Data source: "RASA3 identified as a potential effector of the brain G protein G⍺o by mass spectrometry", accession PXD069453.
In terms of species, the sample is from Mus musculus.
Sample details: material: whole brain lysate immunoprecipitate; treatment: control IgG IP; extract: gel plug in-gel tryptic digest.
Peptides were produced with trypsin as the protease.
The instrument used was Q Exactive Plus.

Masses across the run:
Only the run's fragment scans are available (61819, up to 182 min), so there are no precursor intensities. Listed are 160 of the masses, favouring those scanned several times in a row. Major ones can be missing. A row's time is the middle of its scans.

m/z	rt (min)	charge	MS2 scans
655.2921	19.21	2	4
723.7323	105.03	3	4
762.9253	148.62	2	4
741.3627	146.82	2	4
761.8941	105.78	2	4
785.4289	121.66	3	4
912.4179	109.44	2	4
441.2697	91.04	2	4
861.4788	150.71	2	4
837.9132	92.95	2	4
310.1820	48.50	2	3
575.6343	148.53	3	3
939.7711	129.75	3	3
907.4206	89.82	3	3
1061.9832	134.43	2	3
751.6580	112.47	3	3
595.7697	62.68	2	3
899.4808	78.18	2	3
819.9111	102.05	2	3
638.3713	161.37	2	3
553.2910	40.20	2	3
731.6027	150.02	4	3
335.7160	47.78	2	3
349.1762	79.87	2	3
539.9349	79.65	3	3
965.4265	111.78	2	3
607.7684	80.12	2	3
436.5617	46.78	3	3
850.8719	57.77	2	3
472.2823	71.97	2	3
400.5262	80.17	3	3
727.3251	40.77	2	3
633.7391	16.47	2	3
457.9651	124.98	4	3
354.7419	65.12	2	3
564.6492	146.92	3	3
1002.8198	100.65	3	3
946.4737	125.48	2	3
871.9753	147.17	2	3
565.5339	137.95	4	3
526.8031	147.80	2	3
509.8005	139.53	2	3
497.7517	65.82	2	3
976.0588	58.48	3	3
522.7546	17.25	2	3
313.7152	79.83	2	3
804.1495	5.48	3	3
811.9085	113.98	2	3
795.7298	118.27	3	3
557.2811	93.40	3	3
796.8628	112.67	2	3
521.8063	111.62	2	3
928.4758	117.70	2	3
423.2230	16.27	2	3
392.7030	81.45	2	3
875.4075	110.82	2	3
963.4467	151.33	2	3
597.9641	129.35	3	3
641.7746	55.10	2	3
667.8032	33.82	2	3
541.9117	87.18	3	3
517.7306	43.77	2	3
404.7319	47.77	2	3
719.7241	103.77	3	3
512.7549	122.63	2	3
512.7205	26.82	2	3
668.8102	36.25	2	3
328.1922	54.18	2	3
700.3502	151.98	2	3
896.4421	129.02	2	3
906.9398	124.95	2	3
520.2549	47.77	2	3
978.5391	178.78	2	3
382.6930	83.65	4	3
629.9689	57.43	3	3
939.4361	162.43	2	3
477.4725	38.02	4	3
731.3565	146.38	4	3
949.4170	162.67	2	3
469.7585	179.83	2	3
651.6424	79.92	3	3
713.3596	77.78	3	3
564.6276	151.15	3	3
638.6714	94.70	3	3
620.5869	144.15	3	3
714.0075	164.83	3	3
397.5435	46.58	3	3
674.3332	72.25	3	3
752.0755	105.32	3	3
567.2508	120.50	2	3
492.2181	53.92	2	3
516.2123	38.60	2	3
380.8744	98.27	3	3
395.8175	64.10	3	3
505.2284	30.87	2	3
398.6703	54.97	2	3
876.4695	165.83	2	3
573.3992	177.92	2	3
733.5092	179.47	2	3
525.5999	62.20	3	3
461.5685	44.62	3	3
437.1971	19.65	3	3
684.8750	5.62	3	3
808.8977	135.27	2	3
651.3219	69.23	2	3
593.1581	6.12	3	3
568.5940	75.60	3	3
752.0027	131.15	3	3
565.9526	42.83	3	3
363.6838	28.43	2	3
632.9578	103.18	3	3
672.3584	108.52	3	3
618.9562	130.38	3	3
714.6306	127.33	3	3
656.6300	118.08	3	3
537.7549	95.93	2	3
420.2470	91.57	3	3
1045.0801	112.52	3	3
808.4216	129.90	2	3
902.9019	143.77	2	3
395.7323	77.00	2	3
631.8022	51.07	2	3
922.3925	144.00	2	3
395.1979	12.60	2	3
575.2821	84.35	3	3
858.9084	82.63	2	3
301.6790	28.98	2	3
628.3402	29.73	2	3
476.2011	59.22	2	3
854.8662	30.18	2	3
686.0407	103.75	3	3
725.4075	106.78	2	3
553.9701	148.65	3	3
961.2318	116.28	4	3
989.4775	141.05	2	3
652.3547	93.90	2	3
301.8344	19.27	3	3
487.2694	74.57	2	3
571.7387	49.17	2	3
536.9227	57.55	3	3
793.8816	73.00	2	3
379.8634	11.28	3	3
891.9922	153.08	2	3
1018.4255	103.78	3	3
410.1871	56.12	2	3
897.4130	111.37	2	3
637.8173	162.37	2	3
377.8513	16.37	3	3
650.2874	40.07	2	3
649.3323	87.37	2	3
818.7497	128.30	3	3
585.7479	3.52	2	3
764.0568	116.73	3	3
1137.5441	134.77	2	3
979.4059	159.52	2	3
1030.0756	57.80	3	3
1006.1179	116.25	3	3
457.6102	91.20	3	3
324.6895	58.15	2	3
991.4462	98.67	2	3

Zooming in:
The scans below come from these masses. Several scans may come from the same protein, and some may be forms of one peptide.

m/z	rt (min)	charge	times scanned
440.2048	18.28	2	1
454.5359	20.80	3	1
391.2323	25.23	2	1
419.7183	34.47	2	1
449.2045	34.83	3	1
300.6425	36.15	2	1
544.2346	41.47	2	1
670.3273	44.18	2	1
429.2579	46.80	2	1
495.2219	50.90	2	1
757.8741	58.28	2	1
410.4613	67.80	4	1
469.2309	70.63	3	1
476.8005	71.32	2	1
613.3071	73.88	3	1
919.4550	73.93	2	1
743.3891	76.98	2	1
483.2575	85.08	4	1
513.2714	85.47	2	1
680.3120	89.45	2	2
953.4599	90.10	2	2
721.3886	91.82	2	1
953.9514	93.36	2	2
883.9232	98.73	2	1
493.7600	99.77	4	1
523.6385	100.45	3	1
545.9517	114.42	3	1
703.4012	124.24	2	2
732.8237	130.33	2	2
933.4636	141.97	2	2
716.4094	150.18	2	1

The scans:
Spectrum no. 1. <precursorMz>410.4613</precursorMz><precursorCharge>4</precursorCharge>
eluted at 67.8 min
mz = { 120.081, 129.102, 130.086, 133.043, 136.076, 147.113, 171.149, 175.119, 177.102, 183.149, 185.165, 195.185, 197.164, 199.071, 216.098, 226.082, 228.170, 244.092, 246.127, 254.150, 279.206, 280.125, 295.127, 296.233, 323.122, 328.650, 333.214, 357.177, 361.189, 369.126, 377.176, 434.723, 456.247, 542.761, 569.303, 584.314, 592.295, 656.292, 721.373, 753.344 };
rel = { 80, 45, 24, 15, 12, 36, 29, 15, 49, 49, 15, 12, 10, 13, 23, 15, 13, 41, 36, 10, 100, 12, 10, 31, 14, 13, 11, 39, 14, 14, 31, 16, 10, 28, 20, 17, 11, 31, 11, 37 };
Ranked matches:
  NEIVVTDFHNHSVK (high)
Fragment ions: {"imm. F": 120.081, "y1-H2O": 129.102, "y1-NH3": 130.086, "y1": 147.113, "a2": 216.098, "b2-H2O": 226.082, "y2-H2O": 228.170, "b2": 244.092, "y3": 333.214, "b3": 357.177, "y6++": 361.189, "y7++": 434.723, "b4": 456.247, "y9++": 542.761, "y5": 584.314, "y10++": 592.295, "y6": 721.373}

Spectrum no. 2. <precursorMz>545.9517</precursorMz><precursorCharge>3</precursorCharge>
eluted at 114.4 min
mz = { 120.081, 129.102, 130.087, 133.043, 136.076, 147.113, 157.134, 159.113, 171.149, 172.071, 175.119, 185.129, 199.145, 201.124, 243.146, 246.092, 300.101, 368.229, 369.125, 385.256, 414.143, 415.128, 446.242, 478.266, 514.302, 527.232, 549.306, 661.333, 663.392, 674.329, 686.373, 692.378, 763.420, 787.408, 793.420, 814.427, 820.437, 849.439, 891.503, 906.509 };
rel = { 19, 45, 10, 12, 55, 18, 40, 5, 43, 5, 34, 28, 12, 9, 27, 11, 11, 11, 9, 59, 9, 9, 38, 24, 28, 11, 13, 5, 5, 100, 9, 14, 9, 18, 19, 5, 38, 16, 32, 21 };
Ranked matches:
  VDKITEYLC[+57.0215]EPLR (high)
Fragment ions: {"imm. C(cam)": 133.043, "imm. Y": 136.076, "y1": 175.119, "y3-NH3": 368.229, "y3": 385.256, "y4": 514.302, "y5": 674.329, "b6": 686.373, "y6": 787.408, "b7": 849.439}

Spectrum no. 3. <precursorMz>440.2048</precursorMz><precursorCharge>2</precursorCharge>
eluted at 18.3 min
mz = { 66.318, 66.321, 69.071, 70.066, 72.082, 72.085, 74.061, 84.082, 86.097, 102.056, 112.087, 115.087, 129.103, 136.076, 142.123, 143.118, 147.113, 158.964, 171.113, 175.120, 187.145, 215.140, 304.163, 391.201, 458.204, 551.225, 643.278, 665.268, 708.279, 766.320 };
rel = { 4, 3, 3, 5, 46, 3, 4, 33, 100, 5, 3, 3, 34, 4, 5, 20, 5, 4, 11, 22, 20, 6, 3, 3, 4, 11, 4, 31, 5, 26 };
Ranked matches:
  ITNC[+57.0215]SER (high)
Fragment ions: {"imm. T": 74.061, "imm. L/I": 86.097, "imm. E": 102.056, "imm. R-NH3": 112.087, "y1": 175.120, "a2": 187.145, "b2": 215.140, "y2": 304.163, "y3": 391.201, "y4": 551.225, "y5": 665.268, "y6": 766.320}

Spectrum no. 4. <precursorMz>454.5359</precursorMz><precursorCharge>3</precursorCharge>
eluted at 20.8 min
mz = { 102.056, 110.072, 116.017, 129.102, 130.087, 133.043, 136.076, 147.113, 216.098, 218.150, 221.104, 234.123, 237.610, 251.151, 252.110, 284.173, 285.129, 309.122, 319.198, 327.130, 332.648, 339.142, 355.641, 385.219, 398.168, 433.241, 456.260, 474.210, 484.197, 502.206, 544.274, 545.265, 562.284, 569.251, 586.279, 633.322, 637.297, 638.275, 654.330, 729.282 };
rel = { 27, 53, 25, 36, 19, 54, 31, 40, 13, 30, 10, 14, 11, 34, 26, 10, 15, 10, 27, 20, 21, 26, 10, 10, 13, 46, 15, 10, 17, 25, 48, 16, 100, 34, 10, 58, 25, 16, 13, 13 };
Ranked matches:
  IHM[+15.9949]GNC[+57.0215]AENTAK (high)
Fragment ions: {"imm. E": 102.056, "imm. H": 110.072, "y1-H2O": 129.102, "y1-NH3": 130.087, "imm. C(cam)": 133.043, "y1": 147.113, "int(NT)": 216.098, "y2": 218.150, "b2": 251.151, "b5++": 285.129, "y3": 319.198, "y4": 433.241, "y5-H2O": 544.274, "y5": 562.284, "b5": 569.251, "y6": 633.322, "b6": 729.282}

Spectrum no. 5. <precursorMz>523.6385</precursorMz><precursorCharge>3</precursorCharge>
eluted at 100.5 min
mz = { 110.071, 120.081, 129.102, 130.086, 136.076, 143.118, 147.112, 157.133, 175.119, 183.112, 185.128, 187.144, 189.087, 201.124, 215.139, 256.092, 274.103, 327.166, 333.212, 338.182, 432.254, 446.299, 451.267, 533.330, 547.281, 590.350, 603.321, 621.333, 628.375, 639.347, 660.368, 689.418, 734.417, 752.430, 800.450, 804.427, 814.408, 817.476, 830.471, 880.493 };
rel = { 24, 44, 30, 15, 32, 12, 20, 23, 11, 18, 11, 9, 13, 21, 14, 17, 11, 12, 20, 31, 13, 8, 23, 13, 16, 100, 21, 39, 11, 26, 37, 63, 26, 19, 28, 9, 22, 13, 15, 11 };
Ranked matches:
  VTHLSTLQVGSLSVK (high)
Fragment ions: {"imm. H": 110.071, "y1-H2O": 129.102, "y1-NH3": 130.086, "y1": 147.112, "b2-H2O": 183.112, "int(ST)": 189.087, "b2": 201.124, "y4-NH3++": 215.139, "y3": 333.212, "b3": 338.182, "y4": 446.299, "b4": 451.267, "y5": 533.330, "y6": 590.350, "b6-H2O": 621.333, "b6": 639.347, "y7": 689.418, "b7-H2O": 734.417, "b7": 752.430, "y8-NH3": 800.450, "y8": 817.476, "b8": 880.493}

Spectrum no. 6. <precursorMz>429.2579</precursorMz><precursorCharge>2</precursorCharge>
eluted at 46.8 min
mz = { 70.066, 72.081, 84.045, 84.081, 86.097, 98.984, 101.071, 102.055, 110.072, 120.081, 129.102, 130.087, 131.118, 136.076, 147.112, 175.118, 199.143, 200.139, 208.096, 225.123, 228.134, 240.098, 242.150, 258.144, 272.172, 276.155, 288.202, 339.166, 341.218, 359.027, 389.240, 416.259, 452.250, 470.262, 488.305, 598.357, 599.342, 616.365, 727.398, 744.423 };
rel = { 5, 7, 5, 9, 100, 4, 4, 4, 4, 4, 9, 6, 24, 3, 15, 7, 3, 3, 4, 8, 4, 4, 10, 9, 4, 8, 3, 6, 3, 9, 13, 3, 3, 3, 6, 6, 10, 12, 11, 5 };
Ranked matches:
  LQQVLEK (high)
Fragment ions: {"imm. V": 72.081, "imm. E-H2O": 84.045, "imm. K-NH3": 84.081, "imm. L/I": 86.097, "imm. Q": 101.071, "imm. E": 102.055, "y1-H2O": 129.102, "y1-NH3": 130.087, "y1": 147.112, "int(QV-CO)": 200.139, "b2-NH3": 225.123, "int(QV)": 228.134, "b2": 242.150, "y2-H2O": 258.144, "y2": 276.155, "int(QVL)": 341.218, "y3": 389.240, "b4-NH3": 452.250, "int(QVLE)": 470.262, "y4": 488.305, "y5-H2O": 598.357, "y5-NH3": 599.342, "y5": 616.365, "y6-NH3": 727.398, "y6": 744.423}

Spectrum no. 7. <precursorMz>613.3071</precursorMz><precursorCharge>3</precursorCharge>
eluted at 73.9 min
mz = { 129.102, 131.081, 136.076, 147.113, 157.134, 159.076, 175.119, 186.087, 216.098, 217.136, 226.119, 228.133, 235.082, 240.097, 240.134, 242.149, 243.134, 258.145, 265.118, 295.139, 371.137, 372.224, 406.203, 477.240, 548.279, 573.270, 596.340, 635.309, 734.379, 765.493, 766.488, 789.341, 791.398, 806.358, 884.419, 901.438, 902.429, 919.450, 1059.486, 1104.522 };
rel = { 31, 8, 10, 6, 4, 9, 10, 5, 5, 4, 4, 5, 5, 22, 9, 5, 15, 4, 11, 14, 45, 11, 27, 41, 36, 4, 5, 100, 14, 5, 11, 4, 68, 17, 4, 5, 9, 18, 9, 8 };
Ranked matches:
  EKGEFTNLQGVSAASSGR (high)
Fragment ions: {"int(SA-CO)": 131.081, "int(SA)": 159.076, "y1": 175.119, "int(QG)": 186.087, "int(TN)": 216.098, "int(NL)": 228.133, "b2-H2O": 240.134, "int(LQ)": 242.149, "b2": 258.145, "y4": 406.203, "y5": 477.240, "y6": 548.279, "b5-H2O": 573.270, "y7": 635.309, "y8": 734.379, "b7-NH3": 789.341, "y9": 791.398, "b7": 806.358, "b8-H2O": 901.438, "b8-NH3": 902.429, "b8": 919.450, "b10": 1104.522}

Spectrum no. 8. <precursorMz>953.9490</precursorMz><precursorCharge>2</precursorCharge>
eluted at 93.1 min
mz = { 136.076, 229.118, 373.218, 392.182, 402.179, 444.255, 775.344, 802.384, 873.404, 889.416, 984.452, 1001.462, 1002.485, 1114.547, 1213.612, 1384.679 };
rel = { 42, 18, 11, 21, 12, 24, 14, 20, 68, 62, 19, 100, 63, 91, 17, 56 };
Ranked matches:
  EVYMGNVIQGGEGQ[+0.9840]APTR (fairly high)
Fragment ions: {"imm. Y": 136.076, "b2": 229.118, "y3": 373.218, "b3": 392.182, "int(MGNV)": 402.179, "y4": 444.255, "b7-H2O": 775.344, "y9": 873.404, "y10": 1001.462, "y11": 1114.547, "y12": 1213.612, "y14": 1384.679}

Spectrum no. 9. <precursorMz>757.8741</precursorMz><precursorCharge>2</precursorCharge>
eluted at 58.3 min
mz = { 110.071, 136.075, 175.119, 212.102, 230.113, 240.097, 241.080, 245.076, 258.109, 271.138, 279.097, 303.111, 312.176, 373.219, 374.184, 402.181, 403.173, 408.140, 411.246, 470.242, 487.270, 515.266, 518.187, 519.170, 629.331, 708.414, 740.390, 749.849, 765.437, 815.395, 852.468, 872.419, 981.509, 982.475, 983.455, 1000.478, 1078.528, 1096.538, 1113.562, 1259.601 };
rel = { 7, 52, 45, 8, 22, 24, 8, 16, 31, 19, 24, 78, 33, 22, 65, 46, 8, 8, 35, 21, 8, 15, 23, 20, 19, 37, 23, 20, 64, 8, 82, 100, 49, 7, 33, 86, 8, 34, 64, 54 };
Ranked matches:
  MGNVIQGGEGQAPTR (high)
Fragment ions: {"y1": 175.119, "int(GNV)": 271.138, "b3": 303.111, "y3": 373.219, "a4": 374.184, "b4": 402.181, "a5": 487.270, "b5": 515.266, "y6": 629.331, "y8": 815.395, "y9": 872.419, "y10-H2O": 982.475, "y10-NH3": 983.455, "y10": 1000.478, "y11-NH3": 1096.538, "y11": 1113.562}

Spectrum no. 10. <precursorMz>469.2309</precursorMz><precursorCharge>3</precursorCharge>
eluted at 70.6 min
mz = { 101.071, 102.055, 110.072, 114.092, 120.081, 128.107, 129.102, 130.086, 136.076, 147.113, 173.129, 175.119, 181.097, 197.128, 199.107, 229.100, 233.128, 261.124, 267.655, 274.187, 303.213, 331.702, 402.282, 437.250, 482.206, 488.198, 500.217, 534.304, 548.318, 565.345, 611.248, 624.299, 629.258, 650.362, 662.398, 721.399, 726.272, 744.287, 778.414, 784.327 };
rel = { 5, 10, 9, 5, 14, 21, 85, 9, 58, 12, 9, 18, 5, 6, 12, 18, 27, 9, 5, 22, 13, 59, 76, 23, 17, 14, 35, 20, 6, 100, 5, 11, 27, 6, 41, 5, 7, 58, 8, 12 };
Ranked matches:
  C[+39.9949]LKDEDPYVRK (medium)
Fragment ions: {"imm. E": 102.055, "y1-H2O": 129.102, "y1-NH3": 130.086, "imm. Y": 136.076, "y1": 147.113, "a2": 229.100, "int(PY-CO)": 233.128, "int(PY)": 261.124, "y2": 303.213, "y5++": 331.702, "y3": 402.282, "b4-H2O": 482.206, "int(KDED)": 488.198, "b4": 500.217, "y4-NH3": 548.318, "y4": 565.345, "b5-H2O": 611.248, "b5": 629.258, "y5": 662.398, "b6-H2O": 726.272, "b6": 744.287}

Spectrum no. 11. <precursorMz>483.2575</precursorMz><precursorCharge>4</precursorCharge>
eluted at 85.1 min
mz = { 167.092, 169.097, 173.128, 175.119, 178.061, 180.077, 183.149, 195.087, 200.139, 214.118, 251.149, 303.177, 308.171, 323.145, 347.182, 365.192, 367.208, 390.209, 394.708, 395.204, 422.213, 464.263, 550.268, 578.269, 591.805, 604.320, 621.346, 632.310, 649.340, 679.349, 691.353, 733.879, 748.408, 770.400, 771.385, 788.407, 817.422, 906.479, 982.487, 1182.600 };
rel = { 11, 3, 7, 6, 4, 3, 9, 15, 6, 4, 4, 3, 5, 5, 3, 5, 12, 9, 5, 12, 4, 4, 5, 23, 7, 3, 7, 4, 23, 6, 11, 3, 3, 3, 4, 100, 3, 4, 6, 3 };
Ranked matches:
  VNIHGGAVSLGHPIGMSGAR (high)
Fragment ions: {"int(HG-CO)": 167.092, "y1": 175.119, "int(HG)": 195.087, "b2": 214.118, "int(IH)": 251.149, "y3": 303.177, "int(IHG)": 308.171, "int(HGGA)": 323.145, "int(NIH)": 365.192, "y4": 390.209, "y8++": 394.708, "int(SLGH)": 395.204, "int(NIHG)": 422.213, "b4": 464.263, "y6": 578.269, "y12++": 591.805, "a7": 621.346, "b7-NH3": 632.310, "b7": 649.340, "y7": 691.353, "y16++": 733.879, "b8": 748.408, "y8-H2O": 770.400, "y8-NH3": 771.385, "y8": 788.407, "y10": 982.487, "y12": 1182.600}

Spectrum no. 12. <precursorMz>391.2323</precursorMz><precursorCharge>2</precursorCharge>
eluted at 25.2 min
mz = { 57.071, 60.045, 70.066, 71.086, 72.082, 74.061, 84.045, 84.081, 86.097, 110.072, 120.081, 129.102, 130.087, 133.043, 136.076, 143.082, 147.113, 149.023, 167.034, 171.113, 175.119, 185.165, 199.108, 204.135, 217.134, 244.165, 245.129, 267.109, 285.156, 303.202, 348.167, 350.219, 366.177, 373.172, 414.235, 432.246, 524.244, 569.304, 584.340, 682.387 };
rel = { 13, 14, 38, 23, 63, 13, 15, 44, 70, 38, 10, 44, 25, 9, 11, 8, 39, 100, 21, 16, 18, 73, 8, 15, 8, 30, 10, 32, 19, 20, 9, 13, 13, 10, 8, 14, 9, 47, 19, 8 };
Ranked matches:
  VIHEVGK (high)
Fragment ions: {"imm. V": 72.082, "imm. E-H2O": 84.045, "imm. K-NH3": 84.081, "imm. L/I": 86.097, "imm. H": 110.072, "y1-H2O": 129.102, "y1-NH3": 130.087, "y1": 147.113, "a2": 185.165, "y2": 204.135, "int(HE)": 267.109, "y5++": 285.156, "y3": 303.202, "int(HEV-H2O)": 348.167, "b3": 350.219, "int(HEV)": 366.177, "y4-H2O": 414.235, "y4": 432.246, "y5": 569.304, "y6": 682.387}

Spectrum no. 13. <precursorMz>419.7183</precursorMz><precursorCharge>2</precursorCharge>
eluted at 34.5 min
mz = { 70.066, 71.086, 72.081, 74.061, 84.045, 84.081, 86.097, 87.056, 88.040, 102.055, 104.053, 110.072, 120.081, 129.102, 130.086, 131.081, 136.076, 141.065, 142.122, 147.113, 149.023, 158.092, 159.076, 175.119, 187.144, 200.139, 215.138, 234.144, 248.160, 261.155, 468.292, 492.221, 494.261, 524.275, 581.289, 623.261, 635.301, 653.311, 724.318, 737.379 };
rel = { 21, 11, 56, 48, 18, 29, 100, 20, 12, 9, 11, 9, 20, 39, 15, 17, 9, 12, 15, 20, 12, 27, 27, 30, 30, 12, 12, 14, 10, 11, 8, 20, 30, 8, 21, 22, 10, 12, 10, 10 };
Ranked matches:
  TGVSPYSK (high)
Fragment ions: {"imm. P": 70.066, "imm. V": 72.081, "a1": 74.061, "imm. K-NH3": 84.081, "y1-H2O": 129.102, "y1-NH3": 130.086, "a2": 131.081, "imm. Y": 136.076, "b2-H2O": 141.065, "y1": 147.113, "b2": 159.076, "y2": 234.144, "y4": 494.261, "y5": 581.289, "y7": 737.379}

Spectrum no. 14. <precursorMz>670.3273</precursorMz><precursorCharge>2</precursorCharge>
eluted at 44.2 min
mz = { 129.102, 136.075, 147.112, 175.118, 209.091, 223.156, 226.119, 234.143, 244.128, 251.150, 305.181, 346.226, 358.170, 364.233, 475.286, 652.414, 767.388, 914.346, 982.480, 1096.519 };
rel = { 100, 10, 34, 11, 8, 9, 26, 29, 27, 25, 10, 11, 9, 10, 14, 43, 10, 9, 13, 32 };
Ranked matches:
  DKNTNYEGLASK (high)
Fragment ions: {"y1-H2O": 129.102, "imm. Y": 136.075, "y1": 147.112, "b2-H2O": 226.119, "y2": 234.143, "b2": 244.128, "y3": 305.181, "b3": 358.170, "y5": 475.286, "y7": 767.388, "y9": 982.480, "y10": 1096.519}

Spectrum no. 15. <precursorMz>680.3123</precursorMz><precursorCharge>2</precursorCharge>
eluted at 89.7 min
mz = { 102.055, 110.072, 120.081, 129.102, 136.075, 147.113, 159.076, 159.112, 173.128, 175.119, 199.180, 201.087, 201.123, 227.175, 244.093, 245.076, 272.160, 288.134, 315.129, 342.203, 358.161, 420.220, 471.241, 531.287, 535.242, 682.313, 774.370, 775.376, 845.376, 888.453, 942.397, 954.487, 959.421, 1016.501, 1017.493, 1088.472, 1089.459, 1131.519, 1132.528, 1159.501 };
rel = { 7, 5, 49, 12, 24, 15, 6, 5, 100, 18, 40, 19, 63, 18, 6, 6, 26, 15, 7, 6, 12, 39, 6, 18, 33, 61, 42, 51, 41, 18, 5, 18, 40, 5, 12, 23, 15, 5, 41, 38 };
Ranked matches:
  SLAENYFDSTGR (high)
Fragment ions: {"imm. E": 102.055, "imm. F": 120.081, "imm. Y": 136.075, "int(TG)": 159.076, "a2": 173.128, "y1": 175.119, "int(AE)": 201.087, "b2": 201.123, "int(EN)": 244.093, "b3": 272.160, "int(AEN)": 315.129, "y4": 420.220, "y5": 535.242, "y6": 682.313, "y7": 845.376, "y8-NH3": 942.397, "y8": 959.421, "y9": 1088.472, "y10": 1159.501}

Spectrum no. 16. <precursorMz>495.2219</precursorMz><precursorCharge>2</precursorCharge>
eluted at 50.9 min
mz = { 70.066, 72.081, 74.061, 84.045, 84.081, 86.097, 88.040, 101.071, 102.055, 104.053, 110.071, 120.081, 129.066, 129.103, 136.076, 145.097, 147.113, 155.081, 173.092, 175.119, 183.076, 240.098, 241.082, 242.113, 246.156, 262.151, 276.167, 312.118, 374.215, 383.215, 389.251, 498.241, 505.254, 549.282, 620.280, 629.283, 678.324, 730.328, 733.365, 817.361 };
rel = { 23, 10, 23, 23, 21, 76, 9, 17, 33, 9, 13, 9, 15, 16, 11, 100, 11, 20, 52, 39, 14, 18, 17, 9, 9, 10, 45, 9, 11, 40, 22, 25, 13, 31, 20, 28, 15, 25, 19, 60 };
Ranked matches:
  [-17.0265]-QAEEC[+57.0215]ITR (high)
Fragment ions: {"imm. T": 74.061, "a1": 84.045, "imm. L/I": 86.097, "imm. Q": 101.071, "imm. E": 102.055, "a2": 155.081, "y1": 175.119, "b2": 183.076, "y2": 276.167, "b3": 312.118, "y3": 389.251, "y4": 549.282, "y5": 678.324}

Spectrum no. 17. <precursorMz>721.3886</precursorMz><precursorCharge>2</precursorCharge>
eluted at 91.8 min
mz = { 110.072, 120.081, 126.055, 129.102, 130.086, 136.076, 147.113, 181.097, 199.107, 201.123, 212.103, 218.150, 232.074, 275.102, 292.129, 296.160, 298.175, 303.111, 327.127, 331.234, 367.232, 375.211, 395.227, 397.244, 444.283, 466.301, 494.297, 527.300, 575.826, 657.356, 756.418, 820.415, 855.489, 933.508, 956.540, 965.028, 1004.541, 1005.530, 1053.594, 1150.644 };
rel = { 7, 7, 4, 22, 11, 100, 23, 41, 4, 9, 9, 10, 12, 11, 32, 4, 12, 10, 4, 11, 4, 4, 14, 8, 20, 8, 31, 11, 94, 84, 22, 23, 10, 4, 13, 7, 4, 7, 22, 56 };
Ranked matches: not identified

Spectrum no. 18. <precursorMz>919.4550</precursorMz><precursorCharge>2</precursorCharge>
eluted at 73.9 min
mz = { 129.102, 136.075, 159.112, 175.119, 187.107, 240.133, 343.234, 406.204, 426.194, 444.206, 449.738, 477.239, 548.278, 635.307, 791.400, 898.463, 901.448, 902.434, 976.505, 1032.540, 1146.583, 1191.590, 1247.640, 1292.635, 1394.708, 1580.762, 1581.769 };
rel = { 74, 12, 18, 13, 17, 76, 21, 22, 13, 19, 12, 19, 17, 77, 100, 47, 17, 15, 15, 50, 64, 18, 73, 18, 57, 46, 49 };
The same neutral mass as scan 7, in a different charge state and at about the same time. Shared peaks include scan 7's y1, y4, y5, y6, y7 and y9.
Ranked matches:
  EKGEFTNLQGVSAASSGR (high)
Fragment ions: {"int(VS-CO)": 159.112, "y1": 175.119, "int(VS)": 187.107, "b2-H2O": 240.133, "y4": 406.204, "b4-H2O": 426.194, "b4": 444.206, "y5": 477.239, "y6": 548.278, "y7": 635.307, "y9": 791.400, "b8-H2O": 901.448, "b8-NH3": 902.434, "y11": 1032.540, "y12": 1146.583, "y13": 1247.640, "y14": 1394.708, "y16": 1580.762, "y16 isotope": 1581.769}

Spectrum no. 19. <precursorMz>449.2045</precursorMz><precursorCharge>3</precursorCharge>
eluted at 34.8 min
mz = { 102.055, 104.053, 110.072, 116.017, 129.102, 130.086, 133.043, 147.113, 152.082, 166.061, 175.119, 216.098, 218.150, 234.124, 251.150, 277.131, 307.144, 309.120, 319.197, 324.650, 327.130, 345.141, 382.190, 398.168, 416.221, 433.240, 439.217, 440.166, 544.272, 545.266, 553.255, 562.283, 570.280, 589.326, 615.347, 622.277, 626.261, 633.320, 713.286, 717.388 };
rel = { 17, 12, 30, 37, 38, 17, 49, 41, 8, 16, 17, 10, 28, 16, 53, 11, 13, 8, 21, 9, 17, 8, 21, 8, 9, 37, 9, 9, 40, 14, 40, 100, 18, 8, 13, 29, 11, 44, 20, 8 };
Relative to scan 4, the neutral mass is about 15.99 Da lighter. Shared peaks include that scan's b2, y1, y2, y3, y4, y5 and y6. Shifted by that mass, divided by the ion's charge: that scan's b5 to 553.255, b5++ to 277.131, b6 to 713.286.
Ranked matches:
  IHMGNC[+57.0215]AENTAK (high)
Fragment ions: {"imm. E": 102.055, "imm. M": 104.053, "imm. H": 110.072, "y1-H2O": 129.102, "y1-NH3": 130.086, "imm. C(cam)": 133.043, "y1": 147.113, "int(NT)": 216.098, "y2": 218.150, "b2": 251.150, "b5++": 277.131, "y3": 319.197, "int(ENT-H2O)": 327.130, "int(ENT)": 345.141, "b3": 382.190, "y4": 433.240, "b4": 439.217, "y5-H2O": 544.272, "b5": 553.255, "y5": 562.283, "y6": 633.320, "b6": 713.286}

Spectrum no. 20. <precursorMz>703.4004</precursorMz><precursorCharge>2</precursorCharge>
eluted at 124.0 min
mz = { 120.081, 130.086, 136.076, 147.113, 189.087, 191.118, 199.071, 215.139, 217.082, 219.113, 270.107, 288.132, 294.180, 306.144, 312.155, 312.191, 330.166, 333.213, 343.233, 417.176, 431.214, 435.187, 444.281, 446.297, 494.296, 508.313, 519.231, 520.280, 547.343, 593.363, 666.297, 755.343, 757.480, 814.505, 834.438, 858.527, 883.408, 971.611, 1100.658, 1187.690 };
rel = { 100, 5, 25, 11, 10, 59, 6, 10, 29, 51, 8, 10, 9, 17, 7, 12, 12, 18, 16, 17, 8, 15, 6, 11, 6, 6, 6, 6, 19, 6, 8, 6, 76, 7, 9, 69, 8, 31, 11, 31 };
Ranked matches:
  FASEITPITISVK (high)
Fragment ions: {"imm. F": 120.081, "y1-NH3": 130.086, "y1": 147.113, "int(SE-CO)": 189.087, "a2": 191.118, "int(SE-H2O)": 199.071, "int(IT)": 215.139, "int(SE)": 217.082, "b2": 219.113, "b3-H2O": 288.132, "int(ITP-H2O)": 294.180, "b3": 306.144, "int(SEI-H2O)": 312.155, "int(ITP)": 312.191, "int(SEI)": 330.166, "y3": 333.213, "b4-H2O": 417.176, "int(SEIT)": 431.214, "b4": 435.187, "y4": 446.297, "y5": 547.343, "y7": 757.480, "y8": 858.527, "y9": 971.611, "y10": 1100.658, "y11": 1187.690}
Another precursor seems to contribute: EGAAHAFAQYNLDQFTPVK [z=3] - y3 343.233, y4 444.281, b8 755.343, y7 834.438, b9 883.408

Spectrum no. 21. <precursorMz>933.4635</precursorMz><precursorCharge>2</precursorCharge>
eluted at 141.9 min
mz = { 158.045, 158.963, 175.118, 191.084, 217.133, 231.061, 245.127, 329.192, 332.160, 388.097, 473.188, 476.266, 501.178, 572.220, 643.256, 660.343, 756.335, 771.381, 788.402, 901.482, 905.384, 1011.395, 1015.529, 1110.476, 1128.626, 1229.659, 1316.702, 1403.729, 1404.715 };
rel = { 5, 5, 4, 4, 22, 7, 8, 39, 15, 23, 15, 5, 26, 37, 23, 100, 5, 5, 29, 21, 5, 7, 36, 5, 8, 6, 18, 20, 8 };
Ranked matches:
  MSPFSSTLNLQPSFPGR (high)
Fragment ions: {"y1": 175.118, "a2": 191.084, "int(PF-CO)": 217.133, "int(PF)": 245.127, "y3": 329.192, "int(SPF)": 332.160, "y6": 660.343, "y7-NH3": 771.381, "y7": 788.402, "y8": 901.482, "y9": 1015.529, "y11": 1229.659, "y12": 1316.702, "y13": 1403.729}

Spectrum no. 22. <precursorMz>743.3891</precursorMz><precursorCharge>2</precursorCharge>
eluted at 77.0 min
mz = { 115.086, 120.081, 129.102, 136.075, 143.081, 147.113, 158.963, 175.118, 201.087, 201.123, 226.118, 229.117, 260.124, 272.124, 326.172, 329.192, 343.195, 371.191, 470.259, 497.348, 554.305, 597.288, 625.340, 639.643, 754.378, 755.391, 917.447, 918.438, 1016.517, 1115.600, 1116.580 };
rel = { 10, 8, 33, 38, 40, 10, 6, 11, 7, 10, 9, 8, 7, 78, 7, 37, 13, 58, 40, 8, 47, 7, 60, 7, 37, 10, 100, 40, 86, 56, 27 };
Ranked matches:
  AAEVVVYEAPQPGR (high)
Fragment ions: {"a2": 115.086, "imm. Y": 136.075, "b2": 143.081, "y1": 175.118, "int(AE)": 201.087, "int(EV-CO)": 201.123, "int(PQ)": 226.118, "int(EV)": 229.117, "b3": 272.124, "y3": 329.192, "a4": 343.195, "b4": 371.191, "b5": 470.259, "y5": 554.305, "y6": 625.340, "y7": 754.378, "y8": 917.447, "y9": 1016.517}

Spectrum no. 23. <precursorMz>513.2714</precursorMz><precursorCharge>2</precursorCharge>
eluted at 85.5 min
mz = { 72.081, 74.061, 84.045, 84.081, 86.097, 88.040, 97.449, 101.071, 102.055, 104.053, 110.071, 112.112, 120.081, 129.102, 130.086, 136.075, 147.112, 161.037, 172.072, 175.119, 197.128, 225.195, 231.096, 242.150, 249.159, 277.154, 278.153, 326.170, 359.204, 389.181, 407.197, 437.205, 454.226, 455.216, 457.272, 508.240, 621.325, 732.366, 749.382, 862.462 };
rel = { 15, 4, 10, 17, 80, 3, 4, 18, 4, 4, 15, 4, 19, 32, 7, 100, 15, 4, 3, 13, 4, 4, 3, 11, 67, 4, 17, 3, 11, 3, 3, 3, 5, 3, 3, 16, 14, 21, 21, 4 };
Ranked matches:
  YIQLTEMK (high)
Fragment ions: {"imm. T": 74.061, "imm. E-H2O": 84.045, "imm. K-NH3": 84.081, "imm. L/I": 86.097, "imm. Q": 101.071, "imm. E": 102.055, "imm. M": 104.053, "y1-H2O": 129.102, "y1-NH3": 130.086, "imm. Y": 136.075, "y1": 147.112, "int(TE)": 231.096, "int(IQ)": 242.150, "a2": 249.159, "b2": 277.154, "y2": 278.153, "y3-H2O": 389.181, "y3": 407.197, "y4": 508.240, "y5": 621.325, "y6-NH3": 732.366, "y6": 749.382, "y7": 862.462}

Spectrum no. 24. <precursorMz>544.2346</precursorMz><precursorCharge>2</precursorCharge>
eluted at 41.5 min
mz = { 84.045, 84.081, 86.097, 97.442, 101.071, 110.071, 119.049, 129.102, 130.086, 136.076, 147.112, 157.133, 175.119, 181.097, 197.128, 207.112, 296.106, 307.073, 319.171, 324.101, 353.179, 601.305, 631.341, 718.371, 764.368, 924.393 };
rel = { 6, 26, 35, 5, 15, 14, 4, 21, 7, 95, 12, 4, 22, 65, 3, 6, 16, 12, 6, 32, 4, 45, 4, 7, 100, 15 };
Ranked matches:
  YC[+57.0215]YGPQGSR (high)
Fragment ions: {"imm. Q-NH3": 84.045, "imm. Q": 101.071, "imm. Y": 136.076, "y1": 175.119, "a2": 296.106, "y3": 319.171, "b2": 324.101, "y6": 601.305, "y7": 764.368, "y8": 924.393}

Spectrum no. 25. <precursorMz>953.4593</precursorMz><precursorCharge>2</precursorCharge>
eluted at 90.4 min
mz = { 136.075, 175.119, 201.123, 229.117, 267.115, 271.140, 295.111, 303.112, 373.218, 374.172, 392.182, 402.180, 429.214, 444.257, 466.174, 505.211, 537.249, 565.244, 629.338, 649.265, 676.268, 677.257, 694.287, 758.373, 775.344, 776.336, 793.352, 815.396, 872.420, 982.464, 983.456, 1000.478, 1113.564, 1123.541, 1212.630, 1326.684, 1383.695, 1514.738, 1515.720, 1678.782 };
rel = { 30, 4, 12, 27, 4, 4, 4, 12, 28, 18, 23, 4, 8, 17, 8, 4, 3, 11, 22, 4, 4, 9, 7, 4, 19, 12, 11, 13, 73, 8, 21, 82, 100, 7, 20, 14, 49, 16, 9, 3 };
Against scan 8, this peptide measures about 0.98 Da lighter. Recurring here: scan 8's b2, b3, y3 and y4. Moved by the same mass: scan 8's y9 to 872.420, y10 to 1000.478, y11 to 1113.564, y12 to 1212.630, y14 to 1383.695.
Ranked matches:
  EVYMGNVIQGGEGQAPTR (high)
Fragment ions: {"imm. Y": 136.075, "y1": 175.119, "a2": 201.123, "b2": 229.117, "int(YM-CO)": 267.115, "int(GNV)": 271.140, "int(YM)": 295.111, "int(MGN)": 303.112, "y3": 373.218, "b3-H2O": 374.172, "b3": 392.182, "int(MGNV)": 402.180, "y4": 444.257, "int(YMGN)": 466.174, "b4-H2O": 505.211, "y6": 629.338, "b6-H2O": 676.268, "b6-NH3": 677.257, "b6": 694.287, "y7": 758.373, "b7-H2O": 775.344, "b7-NH3": 776.336, "b7": 793.352, "y8": 815.396, "y9": 872.420, "y10-H2O": 982.464, "y10-NH3": 983.456, "y10": 1000.478, "y11": 1113.564, "y12": 1212.630, "y13": 1326.684, "y14": 1383.695, "y15": 1514.738}

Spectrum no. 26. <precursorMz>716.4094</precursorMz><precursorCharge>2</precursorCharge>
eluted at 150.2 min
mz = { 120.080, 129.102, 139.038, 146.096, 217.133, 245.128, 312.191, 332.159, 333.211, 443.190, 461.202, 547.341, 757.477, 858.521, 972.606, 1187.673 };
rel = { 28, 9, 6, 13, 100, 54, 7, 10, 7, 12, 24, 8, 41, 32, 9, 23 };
Compared with scan 20, this peptide measures about 26.02 Da heavier. Recurring here: scan 20's y3, y5, y7, y8 and y11. Moved by the same mass: that scan's b2 to 245.128, b3 to 332.159, b4 to 461.202.
Ranked matches:
  [+26.0157]-FASEITPITISVK (fairly high)
Fragment ions: {"imm. F": 120.080, "y1-H2O": 129.102, "a1": 146.096, "a2": 217.133, "b2": 245.128, "int(ITP)": 312.191, "b3": 332.159, "y3": 333.211, "b4-H2O": 443.190, "b4": 461.202, "y5": 547.341, "y7": 757.477, "y8": 858.521, "y11": 1187.673}

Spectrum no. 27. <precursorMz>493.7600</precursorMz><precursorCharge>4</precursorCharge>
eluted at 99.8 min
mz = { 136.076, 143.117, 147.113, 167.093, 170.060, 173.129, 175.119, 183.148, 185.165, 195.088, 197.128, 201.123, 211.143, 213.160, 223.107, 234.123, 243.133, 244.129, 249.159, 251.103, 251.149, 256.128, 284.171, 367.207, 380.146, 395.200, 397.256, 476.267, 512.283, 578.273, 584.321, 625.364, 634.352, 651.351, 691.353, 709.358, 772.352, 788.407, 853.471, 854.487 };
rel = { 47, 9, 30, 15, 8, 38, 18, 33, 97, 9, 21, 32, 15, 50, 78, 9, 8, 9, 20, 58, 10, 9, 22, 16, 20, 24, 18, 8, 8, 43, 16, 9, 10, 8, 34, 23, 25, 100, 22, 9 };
Ranked matches:
  [+42.0106]-VNIHGGAVSLGHPIGMSGAR (very low)
Fragment ions: {"y1": 175.119, "b2": 256.128, "y6": 578.273, "b7": 691.353, "y8": 788.407}

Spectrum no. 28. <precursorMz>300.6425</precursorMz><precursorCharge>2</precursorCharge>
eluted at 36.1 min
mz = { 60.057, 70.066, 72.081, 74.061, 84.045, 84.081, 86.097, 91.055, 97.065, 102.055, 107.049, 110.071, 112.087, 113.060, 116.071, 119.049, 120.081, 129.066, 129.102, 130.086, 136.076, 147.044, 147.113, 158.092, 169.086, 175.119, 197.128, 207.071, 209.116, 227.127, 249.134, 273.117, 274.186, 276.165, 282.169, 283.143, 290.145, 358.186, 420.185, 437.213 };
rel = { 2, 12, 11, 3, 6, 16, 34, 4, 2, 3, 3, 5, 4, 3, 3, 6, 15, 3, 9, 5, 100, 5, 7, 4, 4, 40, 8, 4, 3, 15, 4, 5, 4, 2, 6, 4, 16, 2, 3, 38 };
Ranked matches: unidentified

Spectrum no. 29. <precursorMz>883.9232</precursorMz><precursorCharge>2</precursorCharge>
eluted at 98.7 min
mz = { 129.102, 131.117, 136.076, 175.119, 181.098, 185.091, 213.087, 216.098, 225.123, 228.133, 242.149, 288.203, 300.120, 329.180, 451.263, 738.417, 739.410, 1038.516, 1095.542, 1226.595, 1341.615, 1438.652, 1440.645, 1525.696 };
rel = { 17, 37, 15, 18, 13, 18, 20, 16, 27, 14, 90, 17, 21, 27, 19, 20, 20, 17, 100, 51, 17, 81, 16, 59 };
Ranked matches:
  LQSPDMGGNESSIYLR (high)
Fragment ions: {"imm. Y": 136.076, "y1": 175.119, "int(SP)": 185.091, "int(PD)": 213.087, "int(QS)": 216.098, "b2-NH3": 225.123, "b2": 242.149, "y2": 288.203, "int(SPD)": 300.120, "b3": 329.180, "y3": 451.263, "y6": 738.417, "y9": 1038.516, "y10": 1095.542, "y11": 1226.595, "y12": 1341.615, "y13": 1438.652, "y14": 1525.696}

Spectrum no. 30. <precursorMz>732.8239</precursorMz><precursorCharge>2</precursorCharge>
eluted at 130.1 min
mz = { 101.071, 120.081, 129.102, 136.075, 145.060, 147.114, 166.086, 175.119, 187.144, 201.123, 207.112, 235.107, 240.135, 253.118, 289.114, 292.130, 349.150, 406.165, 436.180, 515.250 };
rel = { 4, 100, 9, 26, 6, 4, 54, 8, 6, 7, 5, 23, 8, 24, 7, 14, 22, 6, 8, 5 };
Ranked matches: none found

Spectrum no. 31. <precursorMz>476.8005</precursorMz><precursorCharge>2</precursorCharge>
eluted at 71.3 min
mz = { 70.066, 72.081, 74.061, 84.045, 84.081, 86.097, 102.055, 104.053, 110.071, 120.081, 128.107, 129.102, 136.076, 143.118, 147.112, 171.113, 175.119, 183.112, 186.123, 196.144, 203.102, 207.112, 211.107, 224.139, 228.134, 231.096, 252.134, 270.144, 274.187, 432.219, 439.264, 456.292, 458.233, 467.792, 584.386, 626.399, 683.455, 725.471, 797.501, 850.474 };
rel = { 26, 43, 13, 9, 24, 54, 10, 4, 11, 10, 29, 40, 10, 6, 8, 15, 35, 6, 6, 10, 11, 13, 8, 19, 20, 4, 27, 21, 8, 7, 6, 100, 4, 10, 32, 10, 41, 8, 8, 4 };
Ranked matches:
  [+42.0106]-LNVKPLAR (fairly high)
Fragment ions: {"imm. P": 70.066, "imm. V": 72.081, "imm. K-NH3": 84.081, "imm. L/I": 86.097, "a1": 128.107, "y1": 175.119, "b2-H2O": 252.134, "b2": 270.144, "y4-NH3": 439.264, "y4": 456.292, "prec-H2O++": 467.792, "y5": 584.386, "y6": 683.455, "y7": 797.501}

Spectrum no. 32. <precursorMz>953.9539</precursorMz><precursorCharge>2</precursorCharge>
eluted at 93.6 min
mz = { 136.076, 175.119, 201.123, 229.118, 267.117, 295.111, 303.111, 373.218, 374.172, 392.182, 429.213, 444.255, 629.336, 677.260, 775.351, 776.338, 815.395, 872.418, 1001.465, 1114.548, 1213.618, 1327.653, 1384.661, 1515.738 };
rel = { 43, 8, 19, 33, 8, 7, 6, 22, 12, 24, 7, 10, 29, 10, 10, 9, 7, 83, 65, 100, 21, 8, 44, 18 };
The same precursor as scan 8. A modification may sit on another residue here, which would move the fragments between the two sites. Shared peaks include scan 8's b2, b3, y3, y4, y10, y11 and y12.
Ranked matches:
  EVYMGNVIQ[+0.9840]GGEGQAPTR (high)
Fragment ions: {"imm. Y": 136.076, "y1": 175.119, "a2": 201.123, "b2": 229.118, "int(YM-CO)": 267.117, "int(YM)": 295.111, "int(MGN)": 303.111, "y3": 373.218, "b3-H2O": 374.172, "b3": 392.182, "y4": 444.255, "y6": 629.336, "b6-NH3": 677.260, "b7-H2O": 775.351, "y8": 815.395, "y9": 872.418, "y10": 1001.465, "y11": 1114.548, "y12": 1213.618, "y13": 1327.653}

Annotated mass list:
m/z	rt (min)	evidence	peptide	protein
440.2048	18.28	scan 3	ITNC[+57.0215]SER	Trappc13
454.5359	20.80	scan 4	IHM[+15.9949]GNC[+57.0215]AENTAK	Acat1
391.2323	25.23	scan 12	VIHEVGK	Atxn10
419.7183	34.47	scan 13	TGVSPYSK	Trim9
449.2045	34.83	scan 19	IHMGNC[+57.0215]AENTAK	Acat1
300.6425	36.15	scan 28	unknown	-
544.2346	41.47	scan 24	YC[+57.0215]YGPQGSR	a variant or close relative of Fkbp8
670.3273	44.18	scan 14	DKNTNYEGLASK	Dgke
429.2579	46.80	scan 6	LQQVLEK	Sccpdh
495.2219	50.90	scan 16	[-17.0265]-QAEEC[+57.0215]ITR	Lancl1
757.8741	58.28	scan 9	MGNVIQGGEGQAPTR	Acat1
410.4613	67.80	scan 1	NEIVVTDFHNHSVK	Trim3
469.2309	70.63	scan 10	C[+39.9949]LKDEDPYVRK (uncertain)	Ap2b1 (or a close relative), if the peptide is right
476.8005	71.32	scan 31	[+42.0106]-LNVKPLAR	Acat1
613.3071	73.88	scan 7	EKGEFTNLQGVSAASSGR	Trim3
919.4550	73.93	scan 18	EKGEFTNLQGVSAASSGR	Trim3
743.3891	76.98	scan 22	AAEVVVYEAPQPGR	Tprn
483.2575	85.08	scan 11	VNIHGGAVSLGHPIGMSGAR	Acat1
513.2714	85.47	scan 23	YIQLTEMK	Ttc9
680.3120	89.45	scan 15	SLAENYFDSTGR	Lancl1
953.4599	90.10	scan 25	EVYMGNVIQGGEGQAPTR	Acat1
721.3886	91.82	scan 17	unknown	-
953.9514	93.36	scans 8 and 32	EVYMGNVIQ[+0.9840]GGEGQAPTR	Acat1
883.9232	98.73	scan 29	LQSPDMGGNESSIYLR	a variant or close relative of Adcyap1r1
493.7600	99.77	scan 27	[+42.0106]-VNIHGGAVSLGHPIGMSGAR (only a guess)	Acat1, if the peptide is right
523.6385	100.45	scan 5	VTHLSTLQVGSLSVK	Hagh
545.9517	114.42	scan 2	VDKITEYLC[+57.0215]EPLR	Ap2b1 (or a close relative)
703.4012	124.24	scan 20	FASEITPITISVK	Acat1
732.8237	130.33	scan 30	unknown	-
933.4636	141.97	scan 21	MSPFSSTLNLQPSFPGR	Trim9
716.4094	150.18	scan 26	[+26.0157]-FASEITPITISVK	Acat1

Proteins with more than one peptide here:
- Scans 1, 7 and 18: 2 peptides of Tripartite motif-containing protein 3 (Trim3, Q9R1R2). These scans cover residues 482-499 and 634-647 of its 744 residues.
- Scans 4, 8, 9, 11, 19, 20, 25, 26, 31 and 32: 6 peptides of Acetyl-CoA acetyltransferase, mitochondrial (Acat1, Q8QZT1). These scans cover residues 85-102, 188-199, 228-240, 301-308 and 371-390 of its 424 residues. Scan 27 may belong here too.
- Scans 13 and 21: 2 peptides of E3 ubiquitin-protein ligase TRIM9 (Trim9, Q8C7M3). These scans cover residues 519-526 and 568-584 of its 817 residues.
- Scans 15 and 16: 2 peptides of Glutathione S-transferase LANCL1 (Lancl1, O89112). These scans cover residues 16-27 and 129-136 of its 399 residues.